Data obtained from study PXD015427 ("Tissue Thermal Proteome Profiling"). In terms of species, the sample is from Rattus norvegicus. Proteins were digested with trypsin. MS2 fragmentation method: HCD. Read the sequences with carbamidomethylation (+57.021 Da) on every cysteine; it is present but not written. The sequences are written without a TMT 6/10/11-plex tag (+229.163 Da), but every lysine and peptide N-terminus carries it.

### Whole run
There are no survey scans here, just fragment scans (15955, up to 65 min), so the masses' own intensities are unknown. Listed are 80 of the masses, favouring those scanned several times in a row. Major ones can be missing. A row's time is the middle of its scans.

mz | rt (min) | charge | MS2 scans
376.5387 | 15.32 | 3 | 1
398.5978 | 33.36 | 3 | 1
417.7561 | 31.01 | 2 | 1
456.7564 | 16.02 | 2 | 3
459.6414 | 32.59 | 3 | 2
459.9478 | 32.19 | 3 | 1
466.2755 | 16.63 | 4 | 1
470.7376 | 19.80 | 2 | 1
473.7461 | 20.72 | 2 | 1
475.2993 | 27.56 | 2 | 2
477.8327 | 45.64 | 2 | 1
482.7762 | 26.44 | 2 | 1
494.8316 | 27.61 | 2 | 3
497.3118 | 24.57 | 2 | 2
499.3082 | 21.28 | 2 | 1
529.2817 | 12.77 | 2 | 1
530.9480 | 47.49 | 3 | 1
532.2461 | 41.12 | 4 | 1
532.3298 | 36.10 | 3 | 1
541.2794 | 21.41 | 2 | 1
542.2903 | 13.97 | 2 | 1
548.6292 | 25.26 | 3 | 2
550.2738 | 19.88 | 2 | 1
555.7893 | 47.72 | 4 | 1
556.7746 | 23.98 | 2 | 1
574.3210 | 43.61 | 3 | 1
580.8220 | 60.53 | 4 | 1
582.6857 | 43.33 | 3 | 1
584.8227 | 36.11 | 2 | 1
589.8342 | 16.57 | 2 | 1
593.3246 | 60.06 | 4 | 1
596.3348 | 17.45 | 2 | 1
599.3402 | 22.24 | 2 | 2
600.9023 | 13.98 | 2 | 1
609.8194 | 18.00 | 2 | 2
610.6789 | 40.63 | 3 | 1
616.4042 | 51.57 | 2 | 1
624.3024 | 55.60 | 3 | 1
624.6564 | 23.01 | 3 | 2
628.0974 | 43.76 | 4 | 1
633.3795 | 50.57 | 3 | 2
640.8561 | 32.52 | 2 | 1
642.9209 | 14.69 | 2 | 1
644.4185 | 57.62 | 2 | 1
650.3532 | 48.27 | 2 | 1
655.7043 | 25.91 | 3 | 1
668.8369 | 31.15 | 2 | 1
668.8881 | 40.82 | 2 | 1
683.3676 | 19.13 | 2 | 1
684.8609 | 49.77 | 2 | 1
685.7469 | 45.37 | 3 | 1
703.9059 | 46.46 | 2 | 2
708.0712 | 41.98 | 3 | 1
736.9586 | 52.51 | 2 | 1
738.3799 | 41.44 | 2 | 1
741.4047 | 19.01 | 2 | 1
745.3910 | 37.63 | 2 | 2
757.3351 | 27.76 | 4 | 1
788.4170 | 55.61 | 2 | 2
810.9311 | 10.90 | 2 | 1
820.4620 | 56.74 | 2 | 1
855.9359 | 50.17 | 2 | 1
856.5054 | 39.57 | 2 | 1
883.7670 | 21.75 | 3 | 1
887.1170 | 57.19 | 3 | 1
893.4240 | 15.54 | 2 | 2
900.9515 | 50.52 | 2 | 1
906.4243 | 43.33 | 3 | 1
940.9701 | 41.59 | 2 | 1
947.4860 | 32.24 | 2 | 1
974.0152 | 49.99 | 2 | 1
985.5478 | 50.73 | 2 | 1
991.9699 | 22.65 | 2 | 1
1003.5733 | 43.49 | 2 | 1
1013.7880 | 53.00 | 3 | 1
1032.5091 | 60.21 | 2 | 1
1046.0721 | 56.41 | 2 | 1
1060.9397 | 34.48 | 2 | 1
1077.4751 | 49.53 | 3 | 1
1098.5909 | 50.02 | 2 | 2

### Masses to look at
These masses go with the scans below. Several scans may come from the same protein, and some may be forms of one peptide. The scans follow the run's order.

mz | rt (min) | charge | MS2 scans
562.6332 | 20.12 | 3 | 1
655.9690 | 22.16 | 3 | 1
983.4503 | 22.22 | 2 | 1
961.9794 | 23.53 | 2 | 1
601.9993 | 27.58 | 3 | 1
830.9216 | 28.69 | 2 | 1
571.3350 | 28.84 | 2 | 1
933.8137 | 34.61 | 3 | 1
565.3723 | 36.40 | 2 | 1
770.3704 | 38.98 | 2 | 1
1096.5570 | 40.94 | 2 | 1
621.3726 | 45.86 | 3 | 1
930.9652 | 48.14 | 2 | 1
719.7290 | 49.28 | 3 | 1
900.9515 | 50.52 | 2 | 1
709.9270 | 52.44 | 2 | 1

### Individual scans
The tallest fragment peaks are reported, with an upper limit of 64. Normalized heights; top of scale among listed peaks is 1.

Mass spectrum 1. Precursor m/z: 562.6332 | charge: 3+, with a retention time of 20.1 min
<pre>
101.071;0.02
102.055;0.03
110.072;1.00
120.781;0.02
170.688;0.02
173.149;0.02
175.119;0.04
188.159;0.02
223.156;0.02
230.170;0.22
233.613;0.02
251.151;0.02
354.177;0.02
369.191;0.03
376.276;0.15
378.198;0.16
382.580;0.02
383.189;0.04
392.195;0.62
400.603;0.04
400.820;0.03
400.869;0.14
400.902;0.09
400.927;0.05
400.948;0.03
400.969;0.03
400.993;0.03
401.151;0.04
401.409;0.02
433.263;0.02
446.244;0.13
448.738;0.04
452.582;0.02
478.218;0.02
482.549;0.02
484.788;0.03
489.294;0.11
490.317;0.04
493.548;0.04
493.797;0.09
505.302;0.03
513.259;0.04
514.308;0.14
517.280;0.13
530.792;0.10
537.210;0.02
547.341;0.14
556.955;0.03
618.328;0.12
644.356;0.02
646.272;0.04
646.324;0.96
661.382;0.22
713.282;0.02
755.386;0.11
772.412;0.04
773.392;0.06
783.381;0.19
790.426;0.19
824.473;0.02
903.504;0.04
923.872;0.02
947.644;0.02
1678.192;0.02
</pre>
Assignments: 376.276 y1 +K, 490.317 y2 +N, 547.341 y3 +G, 661.382 y4 +N, 790.426 y5 +E, 903.504 y6 +I, 446.244 b2 +SE, 517.280 b3 +A, 646.324 b4 +E, 783.381 b5 +H, 392.195 b5^2+, 448.738 b6^2+ +I, 513.259 b7^2+ +E, 644.356 y4-NH3, 772.412 y5-H2O, 773.392 y5-NH3, 383.189 b5-H2O^2+, 618.328 a4, 755.386 a5, 556.955 precursor-NH3^3+, 223.156 internal-HI-CO, 251.151 internal-HI, 102.055 imm E, 110.072 imm H, 230.170 cleaved tag
Candidate sequences:
* SEAEHIENGNK | 99%
Source protein: Erbin (Erbin, A0A8I6AE43)

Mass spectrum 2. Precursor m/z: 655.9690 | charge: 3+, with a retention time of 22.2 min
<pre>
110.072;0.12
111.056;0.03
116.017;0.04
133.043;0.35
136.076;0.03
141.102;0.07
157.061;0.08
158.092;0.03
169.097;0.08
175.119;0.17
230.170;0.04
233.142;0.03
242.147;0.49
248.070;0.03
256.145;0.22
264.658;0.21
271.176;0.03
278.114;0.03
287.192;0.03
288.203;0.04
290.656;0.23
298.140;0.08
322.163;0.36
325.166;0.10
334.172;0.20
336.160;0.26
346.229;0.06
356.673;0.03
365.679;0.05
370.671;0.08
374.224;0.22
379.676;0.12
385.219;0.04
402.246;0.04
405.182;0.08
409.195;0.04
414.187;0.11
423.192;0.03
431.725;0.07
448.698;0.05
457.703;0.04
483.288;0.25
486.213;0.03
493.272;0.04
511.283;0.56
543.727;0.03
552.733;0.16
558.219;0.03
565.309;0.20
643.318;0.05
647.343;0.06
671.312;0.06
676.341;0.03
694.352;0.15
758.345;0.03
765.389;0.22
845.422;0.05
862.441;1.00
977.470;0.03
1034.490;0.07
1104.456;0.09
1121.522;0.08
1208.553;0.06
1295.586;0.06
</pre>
Assignments: 175.119 y1 +R, 288.203 y2 +L, 402.246 y3 +N, 565.309 y4 +Y, 694.352 y5 +E, 765.389 y6 +A, 862.441 y7 +P, 431.725 y7^2+, 977.470 y8 +D, 1034.490 y9 +G, 1121.522 y10 +S, 1208.553 y11 +S, 1295.586 y12 +S, 287.192 b1 +G, 374.224 b2 +S, 511.283 b3 +H, 256.145 b3^2+, 671.312 b4 +C, 336.160 b4^2+, 758.345 b5 +S, 379.676 b5^2+, 423.192 b6^2+ +S, 1104.456 b9 +SGD, 552.733 b9^2+, 158.092 y1-NH3, 271.176 y2-NH3, 385.219 y3-NH3, 676.341 y5-H2O, 845.422 y7-NH3, 493.272 b3-H2O, 370.671 b5-H2O^2+, 414.187 b6-H2O^2+, 457.703 b7-H2O^2+, 486.213 b8-H2O^2+, 543.727 b9-H2O^2+, 346.229 a2, 483.288 a3, 643.318 a4, 141.102 internal-PA-CO, 169.097 internal-PA, 248.070 internal-CS, 278.114 internal-YN, 298.140 internal-PAE, 110.072 imm H, 133.043 imm C(cam), 136.076 imm Y, 230.170 cleaved tag
Candidate sequences:
* GSHCSSSGDPAEYNLR | 99%
Source protein: Prelamin-A/C (Lmna, P48679)

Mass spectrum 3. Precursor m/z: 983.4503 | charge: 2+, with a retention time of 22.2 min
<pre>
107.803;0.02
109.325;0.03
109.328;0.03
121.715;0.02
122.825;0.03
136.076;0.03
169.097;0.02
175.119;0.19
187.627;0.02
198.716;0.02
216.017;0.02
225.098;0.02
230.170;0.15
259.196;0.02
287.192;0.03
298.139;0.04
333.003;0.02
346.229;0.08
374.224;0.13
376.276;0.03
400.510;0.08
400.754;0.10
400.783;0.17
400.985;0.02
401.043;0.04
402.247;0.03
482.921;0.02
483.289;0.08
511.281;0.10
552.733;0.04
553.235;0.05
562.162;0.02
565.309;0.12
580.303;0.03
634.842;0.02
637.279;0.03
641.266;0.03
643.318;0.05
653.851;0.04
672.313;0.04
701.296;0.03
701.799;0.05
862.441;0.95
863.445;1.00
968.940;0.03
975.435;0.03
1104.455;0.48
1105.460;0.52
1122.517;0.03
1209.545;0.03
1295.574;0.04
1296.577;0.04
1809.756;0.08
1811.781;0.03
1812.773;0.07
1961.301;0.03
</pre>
The same neutral mass as scan 2, at another charge and at about the same time. Recurring here: scan 2's b3, b9, b9^2+, y1, y3, y4, y7 and y12.
Assignments: 175.119 y1 +R, 402.247 y3 +NL, 565.309 y4 +Y, 862.441 y7 +PAE, 1295.574 y12, 287.192 b1 +G, 374.224 b2 +S, 511.281 b3 +H, 1104.455 b9, 552.733 b9^2+, 701.296 b12^2+ +PAE, 259.196 a1, 346.229 a2, 483.289 a3, 169.097 internal-PA, 225.098 internal-SH, 298.139 internal-PAE, 136.076 imm Y, 230.170 cleaved tag, 553.235 b9^2+ 13C, 701.799 b12^2+ 13C, 863.445 y7 13C, 1105.460 b9 13C, 1296.577 y12 13C
Candidate sequences:
* GSHCSSSGDPAEYNLR | 99%
Source protein: Prelamin-A/C (Lmna, P48679)

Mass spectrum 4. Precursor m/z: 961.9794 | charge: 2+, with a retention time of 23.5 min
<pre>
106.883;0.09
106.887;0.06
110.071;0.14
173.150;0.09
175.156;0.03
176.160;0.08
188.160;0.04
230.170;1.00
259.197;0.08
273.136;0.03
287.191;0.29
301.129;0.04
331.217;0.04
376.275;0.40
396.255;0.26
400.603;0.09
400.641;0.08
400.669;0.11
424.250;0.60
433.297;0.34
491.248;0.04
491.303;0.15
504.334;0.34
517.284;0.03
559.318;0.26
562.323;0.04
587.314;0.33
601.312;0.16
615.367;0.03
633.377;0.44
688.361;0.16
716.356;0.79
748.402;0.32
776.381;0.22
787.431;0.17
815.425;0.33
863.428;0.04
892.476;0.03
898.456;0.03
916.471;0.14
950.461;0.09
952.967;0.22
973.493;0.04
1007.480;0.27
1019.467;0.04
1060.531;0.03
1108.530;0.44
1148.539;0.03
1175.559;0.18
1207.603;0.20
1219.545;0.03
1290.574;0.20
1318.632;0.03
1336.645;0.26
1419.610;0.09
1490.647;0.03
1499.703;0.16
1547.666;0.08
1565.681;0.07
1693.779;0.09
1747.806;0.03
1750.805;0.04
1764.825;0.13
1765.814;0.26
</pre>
Assignments: 376.275 y1 +K, 433.297 y2 +G, 504.334 y3 +A, 633.377 y4 +E, 748.402 y5 +D, 863.428 y6 +D, 950.461 y7 +S, 1007.480 y8 +G, 1108.530 y9 +T, 1207.603 y10 +V, 1336.645 y11 +E, 1499.703 y12 +Y, 287.191 b1 +G, 424.250 b2 +H, 587.314 b3 +Y, 716.356 b4 +E, 815.425 b5 +V, 916.471 b6 +T, 973.493 b7 +G, 1060.531 b8 +S, 1175.559 b9 +D, 1290.574 b10 +D, 1419.610 b11 +E, 1490.647 b12 +A, 1547.666 b13 +G, 615.367 y4-H2O, 1318.632 y11-H2O, 898.456 b6-H2O, 259.197 a1, 396.255 a2, 559.318 a3, 688.361 a4, 787.431 a5, 952.967 precursor-H2O^2+, 273.136 internal-HY-CO, 301.129 internal-HY, 110.071 imm H, 230.170 cleaved tag
Candidate sequences:
* GHYEVTGSDDEAGK | 99%
Source protein: AHNAK nucleoprotein (Ahnak, A0ABK0LFP9)

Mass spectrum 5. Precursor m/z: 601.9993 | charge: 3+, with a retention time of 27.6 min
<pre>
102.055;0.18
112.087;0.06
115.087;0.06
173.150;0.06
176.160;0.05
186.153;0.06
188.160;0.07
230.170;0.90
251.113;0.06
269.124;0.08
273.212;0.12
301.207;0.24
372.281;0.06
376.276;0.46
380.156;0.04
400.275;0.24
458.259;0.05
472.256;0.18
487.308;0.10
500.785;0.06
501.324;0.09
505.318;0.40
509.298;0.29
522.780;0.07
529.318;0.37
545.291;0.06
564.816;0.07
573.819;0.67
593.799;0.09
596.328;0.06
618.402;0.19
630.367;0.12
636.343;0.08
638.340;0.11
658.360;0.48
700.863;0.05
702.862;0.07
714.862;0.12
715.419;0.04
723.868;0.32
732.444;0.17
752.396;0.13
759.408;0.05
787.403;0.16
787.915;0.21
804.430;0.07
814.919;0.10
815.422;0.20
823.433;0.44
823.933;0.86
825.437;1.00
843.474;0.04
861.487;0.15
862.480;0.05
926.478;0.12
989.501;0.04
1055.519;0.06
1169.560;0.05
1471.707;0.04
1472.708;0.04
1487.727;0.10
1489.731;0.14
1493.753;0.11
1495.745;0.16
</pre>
Assignments: 376.276 y1 +K, 505.318 y2 +E, 618.402 y3 +L, 732.444 y4 +N, 861.487 y5 +E, 509.298 y6^2+ +R, 573.819 y7^2+ +E, 638.340 y8^2+ +E, 702.862 y9^2+ +E, 752.396 y10^2+ +V, 301.207 b1 +A, 400.275 b2 +V, 529.318 b3 +E, 658.360 b4 +E, 787.403 b5 +E, 472.256 b6^2+ +R, 593.799 b8^2+ +EN, 714.862 b10^2+ +LE, 487.308 y2-H2O, 715.419 y4-NH3, 843.474 y5-H2O, 500.785 y6-NH3^2+, 564.816 y7-H2O^2+, 926.478 b6-NH3, 1055.519 b7-NH3, 1169.560 b8-NH3, 273.212 a1, 372.281 a2, 501.324 a3, 630.367 a4, 759.408 a5, 596.328 precursor-NH3^3+, 102.055 imm E, 112.087 imm R-NH3, 230.170 cleaved tag
Candidate sequences:
* AVEEERENLEK | 99%
Source protein: Coiled-coil domain-containing protein 91 (Ccdc91, Q6AY97)

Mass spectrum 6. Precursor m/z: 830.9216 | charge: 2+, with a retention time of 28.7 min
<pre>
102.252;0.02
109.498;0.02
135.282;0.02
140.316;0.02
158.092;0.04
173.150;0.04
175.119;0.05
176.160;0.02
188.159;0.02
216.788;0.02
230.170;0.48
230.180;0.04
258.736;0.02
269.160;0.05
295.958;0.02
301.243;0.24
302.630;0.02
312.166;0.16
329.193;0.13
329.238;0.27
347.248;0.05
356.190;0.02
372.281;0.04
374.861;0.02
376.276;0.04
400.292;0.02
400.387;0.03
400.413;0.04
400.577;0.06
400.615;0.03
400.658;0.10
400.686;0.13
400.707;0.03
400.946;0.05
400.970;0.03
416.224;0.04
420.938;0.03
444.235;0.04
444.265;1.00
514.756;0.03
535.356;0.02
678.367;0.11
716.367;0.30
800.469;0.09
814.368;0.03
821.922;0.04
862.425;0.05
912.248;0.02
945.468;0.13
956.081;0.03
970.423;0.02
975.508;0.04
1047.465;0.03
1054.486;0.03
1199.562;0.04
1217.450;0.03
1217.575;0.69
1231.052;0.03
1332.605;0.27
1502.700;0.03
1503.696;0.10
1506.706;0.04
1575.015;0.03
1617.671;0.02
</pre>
Assignments: 175.119 y1 +R, 329.193 y3 +PG, 416.224 y4 +S, 716.367 y7 +TAQ, 1047.465 y10 +SED, 1217.575 y12 +GL, 1332.605 y13 +N[Deamidated], 329.238 b1 +V, 444.265 b2 +N[Deamidated], 945.468 b7, 158.092 y1-NH3, 312.166 y3-NH3, 814.368 y8-NH3, 1199.562 y12-H2O, 301.243 a1, 821.922 precursor-H2O^2+, 230.170 cleaved tag
Candidate sequences:
* VN[Deamidated]GLSEDTAQSPGR | 99%
Source protein: Erbin (Erbin, A0A8I6AE43)

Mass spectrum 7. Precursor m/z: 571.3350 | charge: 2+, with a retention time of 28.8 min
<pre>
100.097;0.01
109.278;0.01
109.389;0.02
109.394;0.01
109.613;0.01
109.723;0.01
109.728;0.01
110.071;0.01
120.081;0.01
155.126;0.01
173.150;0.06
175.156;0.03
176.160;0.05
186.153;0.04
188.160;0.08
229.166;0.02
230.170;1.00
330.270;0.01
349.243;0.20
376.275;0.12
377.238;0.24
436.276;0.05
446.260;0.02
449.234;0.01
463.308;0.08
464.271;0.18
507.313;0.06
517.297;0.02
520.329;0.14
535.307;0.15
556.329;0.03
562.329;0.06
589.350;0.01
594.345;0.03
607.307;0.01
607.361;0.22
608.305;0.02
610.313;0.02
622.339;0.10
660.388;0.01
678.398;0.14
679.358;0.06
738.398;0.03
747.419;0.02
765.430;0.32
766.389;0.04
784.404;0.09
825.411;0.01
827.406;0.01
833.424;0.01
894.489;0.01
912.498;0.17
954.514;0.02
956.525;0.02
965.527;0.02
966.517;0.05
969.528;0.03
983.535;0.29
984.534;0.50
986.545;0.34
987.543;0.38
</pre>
Assignments: 376.275 y1 +K, 463.308 y2 +S, 520.329 y3 +G, 607.361 y4 +S, 678.398 y5 +A, 765.430 y6 +S, 377.238 b1 +F, 464.271 b2 +S, 535.307 b3 +A, 622.339 b4 +S, 679.358 b5 +G, 766.389 b6 +S, 589.350 y4-H2O, 660.388 y5-H2O, 747.419 y6-H2O, 446.260 b2-H2O, 517.297 b3-H2O, 349.243 a1, 436.276 a2, 507.313 a3, 594.345 a4, 738.398 a6, 562.329 precursor-H2O^2+, 120.081 imm F, 230.170 cleaved tag
Candidate sequences:
* FSASGSK | 99%
Source protein: AHNAK nucleoprotein (Ahnak, A0ABK0LFP9)

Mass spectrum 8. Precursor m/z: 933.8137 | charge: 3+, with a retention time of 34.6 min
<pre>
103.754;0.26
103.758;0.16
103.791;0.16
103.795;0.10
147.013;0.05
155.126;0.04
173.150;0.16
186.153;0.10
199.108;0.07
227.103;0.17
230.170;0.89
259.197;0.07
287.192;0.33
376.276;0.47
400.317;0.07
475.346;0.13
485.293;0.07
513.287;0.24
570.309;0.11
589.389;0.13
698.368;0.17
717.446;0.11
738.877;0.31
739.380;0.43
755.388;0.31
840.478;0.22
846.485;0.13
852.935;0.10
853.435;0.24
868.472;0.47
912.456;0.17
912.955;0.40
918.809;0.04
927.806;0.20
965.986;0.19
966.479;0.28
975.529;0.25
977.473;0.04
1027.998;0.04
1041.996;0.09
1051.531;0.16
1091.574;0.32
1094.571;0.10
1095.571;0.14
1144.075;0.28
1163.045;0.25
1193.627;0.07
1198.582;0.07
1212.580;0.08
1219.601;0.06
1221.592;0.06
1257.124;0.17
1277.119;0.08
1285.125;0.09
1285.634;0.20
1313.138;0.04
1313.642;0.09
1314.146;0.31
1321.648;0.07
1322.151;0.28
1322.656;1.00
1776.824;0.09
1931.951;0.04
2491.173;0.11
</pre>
Assignments: nothing assigned
Candidate sequences: unknown

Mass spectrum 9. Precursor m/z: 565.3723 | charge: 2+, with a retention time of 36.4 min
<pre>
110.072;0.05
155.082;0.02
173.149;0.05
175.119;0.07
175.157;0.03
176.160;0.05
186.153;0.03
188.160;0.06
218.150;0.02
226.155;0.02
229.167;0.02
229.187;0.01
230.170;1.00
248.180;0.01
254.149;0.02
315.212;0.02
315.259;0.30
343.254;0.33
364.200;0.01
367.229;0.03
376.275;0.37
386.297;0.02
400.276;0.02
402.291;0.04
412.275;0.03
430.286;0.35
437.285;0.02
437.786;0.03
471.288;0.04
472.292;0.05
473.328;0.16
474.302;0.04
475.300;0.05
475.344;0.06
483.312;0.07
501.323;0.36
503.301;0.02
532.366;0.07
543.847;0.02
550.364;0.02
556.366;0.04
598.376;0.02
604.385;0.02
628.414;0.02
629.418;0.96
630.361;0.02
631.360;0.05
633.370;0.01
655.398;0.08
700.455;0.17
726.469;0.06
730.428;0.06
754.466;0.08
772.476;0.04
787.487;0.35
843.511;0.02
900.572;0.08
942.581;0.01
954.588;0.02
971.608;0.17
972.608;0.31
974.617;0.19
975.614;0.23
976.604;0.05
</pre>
Assignments: 376.275 y1 +K, 475.344 y2 +V, 532.366 y3 +G, 629.418 y4 +P, 315.212 y4^2+, 700.455 y5 +A, 787.487 y6 +S, 343.254 b1 +I, 430.286 b2 +S, 501.323 b3 +A, 598.376 b4 +P, 655.398 b5 +G, 754.466 b6 +V, 412.275 b2-H2O, 483.312 b3-H2O, 315.259 a1, 402.291 a2, 473.328 a3, 726.469 a6, 556.366 precursor-H2O^2+, 155.082 internal-PG, 254.149 internal-PGV, 230.170 cleaved tag
Candidate sequences:
* ISAPGVK | 99%
Source protein: AHNAK nucleoprotein (Ahnak, A0ABK0LFP9)
Likely interfering peptide: TTAQVLIR [z=2] - 175.119 y1, 503.301 b3, 628.414 y5, 631.360 b4, 730.428 b5, 843.511 b6

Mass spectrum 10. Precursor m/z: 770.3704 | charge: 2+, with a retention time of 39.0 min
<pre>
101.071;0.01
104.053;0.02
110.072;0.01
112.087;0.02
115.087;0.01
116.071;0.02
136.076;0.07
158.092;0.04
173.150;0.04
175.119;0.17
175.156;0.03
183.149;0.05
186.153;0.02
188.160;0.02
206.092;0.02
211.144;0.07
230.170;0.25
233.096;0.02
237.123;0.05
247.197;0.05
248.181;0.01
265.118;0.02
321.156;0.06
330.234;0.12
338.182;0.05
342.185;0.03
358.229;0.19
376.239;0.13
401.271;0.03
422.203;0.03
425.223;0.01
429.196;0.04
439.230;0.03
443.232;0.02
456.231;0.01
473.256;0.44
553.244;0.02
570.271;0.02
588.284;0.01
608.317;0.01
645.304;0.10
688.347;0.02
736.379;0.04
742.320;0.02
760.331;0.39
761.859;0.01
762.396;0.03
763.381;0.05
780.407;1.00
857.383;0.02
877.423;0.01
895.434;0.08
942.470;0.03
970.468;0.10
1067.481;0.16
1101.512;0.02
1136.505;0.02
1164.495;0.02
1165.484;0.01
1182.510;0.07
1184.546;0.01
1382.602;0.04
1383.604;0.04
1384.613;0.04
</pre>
Assignments: 175.119 y1 +R, 338.182 y2 +Y, 439.230 y3 +T, 570.271 y4 +M, 342.185 y5^2+ +L, 780.407 y6 +P, 895.434 y7 +D, 1067.481 y9 +GD, 1182.510 y10 +N[Deamidated], 358.229 b1 +Q, 473.256 b2 +N[Deamidated], 645.304 b4 +GD, 760.331 b5 +D, 857.383 b6 +P, 970.468 b7 +L, 1101.512 b8 +M, 158.092 y1-NH3, 321.156 y2-NH3, 422.203 y3-NH3, 553.244 y4-NH3, 762.396 y6-H2O, 763.381 y6-NH3, 877.423 y7-H2O, 1164.495 y10-H2O, 1165.484 y10-NH3, 456.231 b2-NH3, 742.320 b5-H2O, 1184.546 b9-H2O, 330.234 a1, 942.470 a7, 761.859 precursor-NH3^2+, 183.149 internal-PL-CO, 211.144 internal-PL, 233.096 internal-MT, 237.123 internal-TY-CO, 265.118 internal-TY, 443.232 internal-PLMT, 101.071 imm Q, 104.053 imm M, 112.087 imm R-NH3, 136.076 imm Y, 230.170 cleaved tag
Candidate sequences:
* QN[Deamidated]GDDPLMTYR | 99%
Source protein: Prelamin-A/C (Lmna, P48679)

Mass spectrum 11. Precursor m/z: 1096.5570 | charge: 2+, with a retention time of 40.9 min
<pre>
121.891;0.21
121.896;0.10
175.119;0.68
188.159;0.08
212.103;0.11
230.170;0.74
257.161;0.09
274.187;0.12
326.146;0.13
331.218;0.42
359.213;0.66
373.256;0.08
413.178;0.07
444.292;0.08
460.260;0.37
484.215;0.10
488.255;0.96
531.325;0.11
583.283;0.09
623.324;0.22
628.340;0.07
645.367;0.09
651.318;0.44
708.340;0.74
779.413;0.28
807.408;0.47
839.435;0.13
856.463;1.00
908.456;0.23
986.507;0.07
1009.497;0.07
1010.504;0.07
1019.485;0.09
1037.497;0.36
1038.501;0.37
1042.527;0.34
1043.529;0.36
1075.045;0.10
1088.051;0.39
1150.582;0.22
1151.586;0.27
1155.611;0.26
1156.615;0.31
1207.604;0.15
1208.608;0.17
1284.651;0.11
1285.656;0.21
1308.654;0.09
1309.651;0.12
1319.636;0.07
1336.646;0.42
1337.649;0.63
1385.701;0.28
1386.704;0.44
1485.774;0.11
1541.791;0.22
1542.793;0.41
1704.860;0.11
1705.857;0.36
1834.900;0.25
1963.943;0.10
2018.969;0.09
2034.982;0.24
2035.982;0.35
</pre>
Assignments: 175.119 y1 +R, 274.187 y2 +V, 373.256 y3 +V, 444.292 y4 +A, 531.325 y5 +S, 645.367 y6 +N, 856.463 y8 +PN, 1042.527 y10 +GE, 1155.611 y11 +L, 1284.651 y12 +E, 1385.701 y13 +T, 1541.791 y15 +GV, 1704.860 y16 +Y, 359.213 b1 +E, 488.255 b2 +E, 651.318 b3 +Y, 708.340 b4 +G, 807.408 b5 +V, 908.456 b6 +T, 1037.497 b7 +E, 1150.582 b8 +L, 1207.604 b9 +G, 1336.646 b10 +E, 257.161 y2-NH3, 628.340 y6-NH3, 839.435 y8-NH3, 1019.485 b7-H2O, 331.218 a1, 460.260 a2, 623.324 a3, 779.413 a5, 1009.497 a7, 1308.654 a10, 1088.051 precursor-NH3^2+, 212.103 internal-PN, 326.146 internal-PNN, 413.178 internal-PNNS, 484.215 internal-PNNSA, 583.283 internal-PNNSAV, 230.170 cleaved tag, 1010.504 a7 13C, 1038.501 b7 13C, 1043.529 y10 13C, 1151.586 b8 13C, 1156.615 y11 13C, 1208.608 b9 13C, 1309.651 a10 13C, 1337.649 b10 13C, 1386.704 y13 13C, 1542.793 y15 13C
Candidate sequences:
* EEYGVTELGEPNNSAVVR | 99%
Source protein: Interferon-inducible protein 16 (Ifitm2, F7EN36)

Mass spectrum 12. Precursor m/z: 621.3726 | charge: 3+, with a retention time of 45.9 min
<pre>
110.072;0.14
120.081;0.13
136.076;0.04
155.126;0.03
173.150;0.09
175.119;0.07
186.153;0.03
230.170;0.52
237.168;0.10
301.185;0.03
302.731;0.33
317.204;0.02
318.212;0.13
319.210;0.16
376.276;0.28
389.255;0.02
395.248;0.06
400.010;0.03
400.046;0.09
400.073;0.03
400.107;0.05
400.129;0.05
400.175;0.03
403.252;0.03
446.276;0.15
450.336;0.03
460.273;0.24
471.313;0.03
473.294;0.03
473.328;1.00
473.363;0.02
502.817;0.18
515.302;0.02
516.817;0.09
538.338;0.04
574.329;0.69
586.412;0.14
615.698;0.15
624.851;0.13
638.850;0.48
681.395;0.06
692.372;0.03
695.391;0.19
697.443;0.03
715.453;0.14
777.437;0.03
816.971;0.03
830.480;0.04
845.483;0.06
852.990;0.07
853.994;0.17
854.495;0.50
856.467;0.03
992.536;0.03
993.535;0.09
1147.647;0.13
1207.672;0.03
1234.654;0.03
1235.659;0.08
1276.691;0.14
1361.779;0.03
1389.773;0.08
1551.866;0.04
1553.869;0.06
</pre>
Assignments: 376.276 y1 +K, 473.328 y2 +P, 237.168 y2^2+, 586.412 y3 +L, 715.453 y4 +E, 830.480 y5 +D, 403.252 b2^2+ +KW[Dioxidation], 460.273 b3^2+ +N, 516.817 b4^2+ +L, 1147.647 b5 +D, 574.329 b5^2+, 1276.691 b6 +E, 638.850 b6^2+, 1389.773 b7 +L, 695.391 b7^2+, 697.443 y4-H2O, 1361.779 a7, 615.698 precursor-NH3^3+, 230.170 cleaved tag
Candidate sequences:
* KW[Dioxidation]NLDELPK | 90%
Source protein: Probable ATP-dependent RNA helicase DDX5 (Ddx5, A0A8I6G4Y3)

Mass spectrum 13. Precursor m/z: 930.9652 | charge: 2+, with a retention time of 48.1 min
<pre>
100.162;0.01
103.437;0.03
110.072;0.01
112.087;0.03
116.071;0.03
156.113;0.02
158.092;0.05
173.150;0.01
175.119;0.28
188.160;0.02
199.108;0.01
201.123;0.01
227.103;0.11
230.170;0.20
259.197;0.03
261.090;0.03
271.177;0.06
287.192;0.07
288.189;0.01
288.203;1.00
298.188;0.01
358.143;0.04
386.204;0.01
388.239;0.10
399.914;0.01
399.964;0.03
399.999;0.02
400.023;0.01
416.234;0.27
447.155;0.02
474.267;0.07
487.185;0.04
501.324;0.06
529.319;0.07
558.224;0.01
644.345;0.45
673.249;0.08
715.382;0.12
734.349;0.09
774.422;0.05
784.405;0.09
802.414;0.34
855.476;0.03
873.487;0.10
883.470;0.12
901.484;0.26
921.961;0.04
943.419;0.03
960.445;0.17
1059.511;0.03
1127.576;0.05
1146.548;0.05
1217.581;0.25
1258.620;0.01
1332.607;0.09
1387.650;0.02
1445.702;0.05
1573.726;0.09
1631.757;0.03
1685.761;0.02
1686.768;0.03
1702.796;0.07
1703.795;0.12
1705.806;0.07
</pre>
Assignments: 175.119 y1 +R, 288.203 y2 +L, 474.267 y4 +AD, 734.349 y6 +ME, 960.445 y8 +PE, 1059.511 y9 +V, 1146.548 y10 +S, 1217.581 y11 +A, 1332.607 y12 +D, 1445.702 y13 +I, 287.192 b1 +G, 416.234 b2 +E, 529.319 b3 +I, 644.345 b4 +D, 715.382 b5 +A, 802.414 b6 +S, 901.484 b7 +V, 1127.576 b9 +PE, 1258.620 b10 +M, 1387.650 b11 +E, 1573.726 b13 +AD, 158.092 y1-NH3, 271.177 y2-NH3, 386.204 y3-NH3, 943.419 y8-NH3, 784.405 b6-H2O, 883.470 b7-H2O, 259.197 a1, 388.239 a2, 501.324 a3, 774.422 a6, 873.487 a7, 921.961 precursor-H2O^2+, 199.108 internal-PE-CO, 227.103 internal-PE, 261.090 internal-EM, 358.143 internal-PEM, 447.155 internal-MEAD, 487.185 internal-PEME, 558.224 internal-PEMEA, 673.249 internal-PEMEAD, 112.087 imm R-NH3, 230.170 cleaved tag
Candidate sequences:
* GEIDASVPEMEADLR | 99%
Source protein: AHNAK nucleoprotein (Ahnak, A0ABK0LFP9)

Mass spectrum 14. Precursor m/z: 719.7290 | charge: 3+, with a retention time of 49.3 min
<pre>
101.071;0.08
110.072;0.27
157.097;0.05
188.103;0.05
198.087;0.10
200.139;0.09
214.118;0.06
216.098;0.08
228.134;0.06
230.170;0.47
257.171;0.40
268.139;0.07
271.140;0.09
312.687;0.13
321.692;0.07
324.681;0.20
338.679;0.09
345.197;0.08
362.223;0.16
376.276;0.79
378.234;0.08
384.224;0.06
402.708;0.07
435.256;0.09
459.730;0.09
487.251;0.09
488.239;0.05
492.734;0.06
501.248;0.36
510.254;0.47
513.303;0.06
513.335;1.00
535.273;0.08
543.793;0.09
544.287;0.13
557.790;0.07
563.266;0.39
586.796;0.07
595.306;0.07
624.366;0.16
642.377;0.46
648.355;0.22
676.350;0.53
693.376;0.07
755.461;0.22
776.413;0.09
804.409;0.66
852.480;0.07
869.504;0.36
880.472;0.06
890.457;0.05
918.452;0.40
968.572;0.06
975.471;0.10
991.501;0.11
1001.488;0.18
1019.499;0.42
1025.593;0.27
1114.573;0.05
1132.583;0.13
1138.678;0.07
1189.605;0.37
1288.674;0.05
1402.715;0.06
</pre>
Assignments: 376.276 y1 +K, 513.335 y2 +H, 257.171 y2^2+, 642.377 y3 +E, 321.692 y3^2+, 968.572 y6 +RAV, 1025.593 y7 +G, 513.303 y7^2+, 345.197 b1 +D, 544.287 b3 +AQ, 1132.583 b9, 1189.605 b10 +G, 624.366 y3-H2O, 312.687 y3-H2O^2+, 362.223 y4-H2O^2+, 1114.573 b9-H2O, 384.224 internal-AQLA, 101.071 imm Q, 110.072 imm H, 230.170 cleaved tag
Candidate sequences:
* DAQLASAM[Oxidation]VGRAVEHK | 30%
* something unlisted | 70%
Source protein: Y-linked testis-specific protein 1-like (LOC134484449, A0ABK0L9G4), if the peptide is right

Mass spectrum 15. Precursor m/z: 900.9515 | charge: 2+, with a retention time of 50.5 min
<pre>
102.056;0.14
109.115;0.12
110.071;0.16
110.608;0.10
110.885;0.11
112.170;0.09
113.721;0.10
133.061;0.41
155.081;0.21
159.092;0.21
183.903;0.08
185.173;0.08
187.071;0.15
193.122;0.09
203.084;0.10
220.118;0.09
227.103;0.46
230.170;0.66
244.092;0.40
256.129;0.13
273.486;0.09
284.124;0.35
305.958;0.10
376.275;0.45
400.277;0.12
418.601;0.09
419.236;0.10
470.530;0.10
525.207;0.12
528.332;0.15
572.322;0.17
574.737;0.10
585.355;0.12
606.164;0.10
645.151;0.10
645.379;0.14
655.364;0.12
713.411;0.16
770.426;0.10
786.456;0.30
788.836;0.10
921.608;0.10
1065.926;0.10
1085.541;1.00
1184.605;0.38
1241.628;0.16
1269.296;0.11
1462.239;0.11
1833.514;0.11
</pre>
Assignments: 400.277 b2 +VA, 528.332 b3 +Q, 585.355 b4 +G, 713.411 b5 +Q, 770.426 b6 +G, 1085.541 b9 +EGE, 1184.605 b10 +V, 1241.628 b11 +G, 244.092 internal-GEG, 284.124 internal-GPE, 102.056 imm E, 230.170 cleaved tag
Candidate sequences:
* VAQGQGEGEVGPEMAL | 99%
Source protein: NADH dehydrogenase [ubiquinone] 1 beta subcomplex subunit 7 (Ndufb7, D3ZLT1)

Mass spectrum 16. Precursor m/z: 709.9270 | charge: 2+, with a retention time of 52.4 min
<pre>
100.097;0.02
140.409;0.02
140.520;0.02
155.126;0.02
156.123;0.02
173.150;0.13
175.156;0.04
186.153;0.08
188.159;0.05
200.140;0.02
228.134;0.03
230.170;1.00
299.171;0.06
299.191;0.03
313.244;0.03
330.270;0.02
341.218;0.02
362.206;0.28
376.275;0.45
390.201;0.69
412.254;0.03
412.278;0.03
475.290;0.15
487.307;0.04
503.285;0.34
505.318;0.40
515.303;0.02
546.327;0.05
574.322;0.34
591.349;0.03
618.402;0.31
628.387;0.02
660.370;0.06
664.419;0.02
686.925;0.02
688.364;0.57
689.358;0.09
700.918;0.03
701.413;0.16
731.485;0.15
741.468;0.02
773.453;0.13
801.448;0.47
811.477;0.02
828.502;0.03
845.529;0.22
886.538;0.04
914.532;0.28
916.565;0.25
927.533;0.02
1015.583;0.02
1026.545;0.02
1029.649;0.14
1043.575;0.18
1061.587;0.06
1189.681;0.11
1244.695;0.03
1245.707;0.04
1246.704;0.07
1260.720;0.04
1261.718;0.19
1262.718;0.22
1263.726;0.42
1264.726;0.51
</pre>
Assignments: 376.275 y1 +K, 505.318 y2 +E, 618.402 y3 +I, 731.485 y4 +L, 845.529 y5 +N, 916.565 y6 +A, 1029.649 y7 +L, 390.201 b1 +C, 503.285 b2 +L, 574.322 b3 +A, 688.364 b4 +N, 801.448 b5 +L, 914.532 b6 +I, 1043.575 b7 +E, 487.307 y2-H2O, 828.502 y5-NH3, 1026.545 b7-NH3, 362.206 a1, 475.290 a2, 546.327 a3, 660.370 a4, 773.453 a5, 886.538 a6, 1015.583 a7, 700.918 precursor-H2O^2+, 701.413 precursor-NH3^2+, 200.140 internal-NL-CO, 228.134 internal-NL, 299.171 internal-LAN, 341.218 internal-NLI, 412.254 internal-LANL, 230.170 cleaved tag
Candidate sequences:
* CLANLIEK | 99%
Source protein: Complement C2 (Q7TP05)

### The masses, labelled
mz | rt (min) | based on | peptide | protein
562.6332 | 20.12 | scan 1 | SEAEHIENGNK | Erbin
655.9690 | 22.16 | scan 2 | GSHCSSSGDPAEYNLR | Lmna
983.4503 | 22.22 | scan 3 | GSHCSSSGDPAEYNLR | Lmna
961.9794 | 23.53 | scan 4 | GHYEVTGSDDEAGK | Ahnak
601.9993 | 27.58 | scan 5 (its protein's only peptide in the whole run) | AVEEERENLEK | Ccdc91 (rests on one peptide)
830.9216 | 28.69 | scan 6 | VN[Deamidated]GLSEDTAQSPGR | Erbin
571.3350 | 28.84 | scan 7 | FSASGSK | Ahnak
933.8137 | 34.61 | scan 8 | unknown | -
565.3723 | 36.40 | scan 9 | ISAPGVK | Ahnak
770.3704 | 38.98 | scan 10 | QN[Deamidated]GDDPLMTYR | Lmna
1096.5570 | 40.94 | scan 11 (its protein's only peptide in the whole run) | EEYGVTELGEPNNSAVVR | Ifitm2 (rests on one peptide)
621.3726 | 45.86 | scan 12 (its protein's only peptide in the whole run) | KW[Dioxidation]NLDELPK | Ddx5 (rests on one peptide)
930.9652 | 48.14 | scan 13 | GEIDASVPEMEADLR | Ahnak
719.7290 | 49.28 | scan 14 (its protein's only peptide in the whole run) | DAQLASAM[Oxidation]VGRAVEHK (only a guess) | Y-linked testis-specific protein 1-like (A0ABK0L9G4), if the peptide is right (rests on one peptide)
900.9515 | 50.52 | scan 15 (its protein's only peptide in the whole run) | VAQGQGEGEVGPEMAL | Ndufb7 (rests on one peptide)
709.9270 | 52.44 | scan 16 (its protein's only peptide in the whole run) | CLANLIEK | Complement C2 (Q7TP05) (rests on one peptide)

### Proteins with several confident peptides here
- Scans 1 and 6: 2 peptides of Erbin (Erbin, A0A8I6AE43). These scans cover residues 799-809 and 819-832 of its 1451 residues.
- Scans 2, 3 and 10: 2 peptides of Prelamin-A/C (Lmna, P48679). These scans cover residues 472-482 and 569-584 of its 665 residues.
- Scans 4, 7, 9 and 13: 4 peptides of AHNAK nucleoprotein (Ahnak, A0ABK0LFP9). These scans cover residues 476-482, 1939-1953, 5043-5049 and 5622-5635 of its 5678 residues.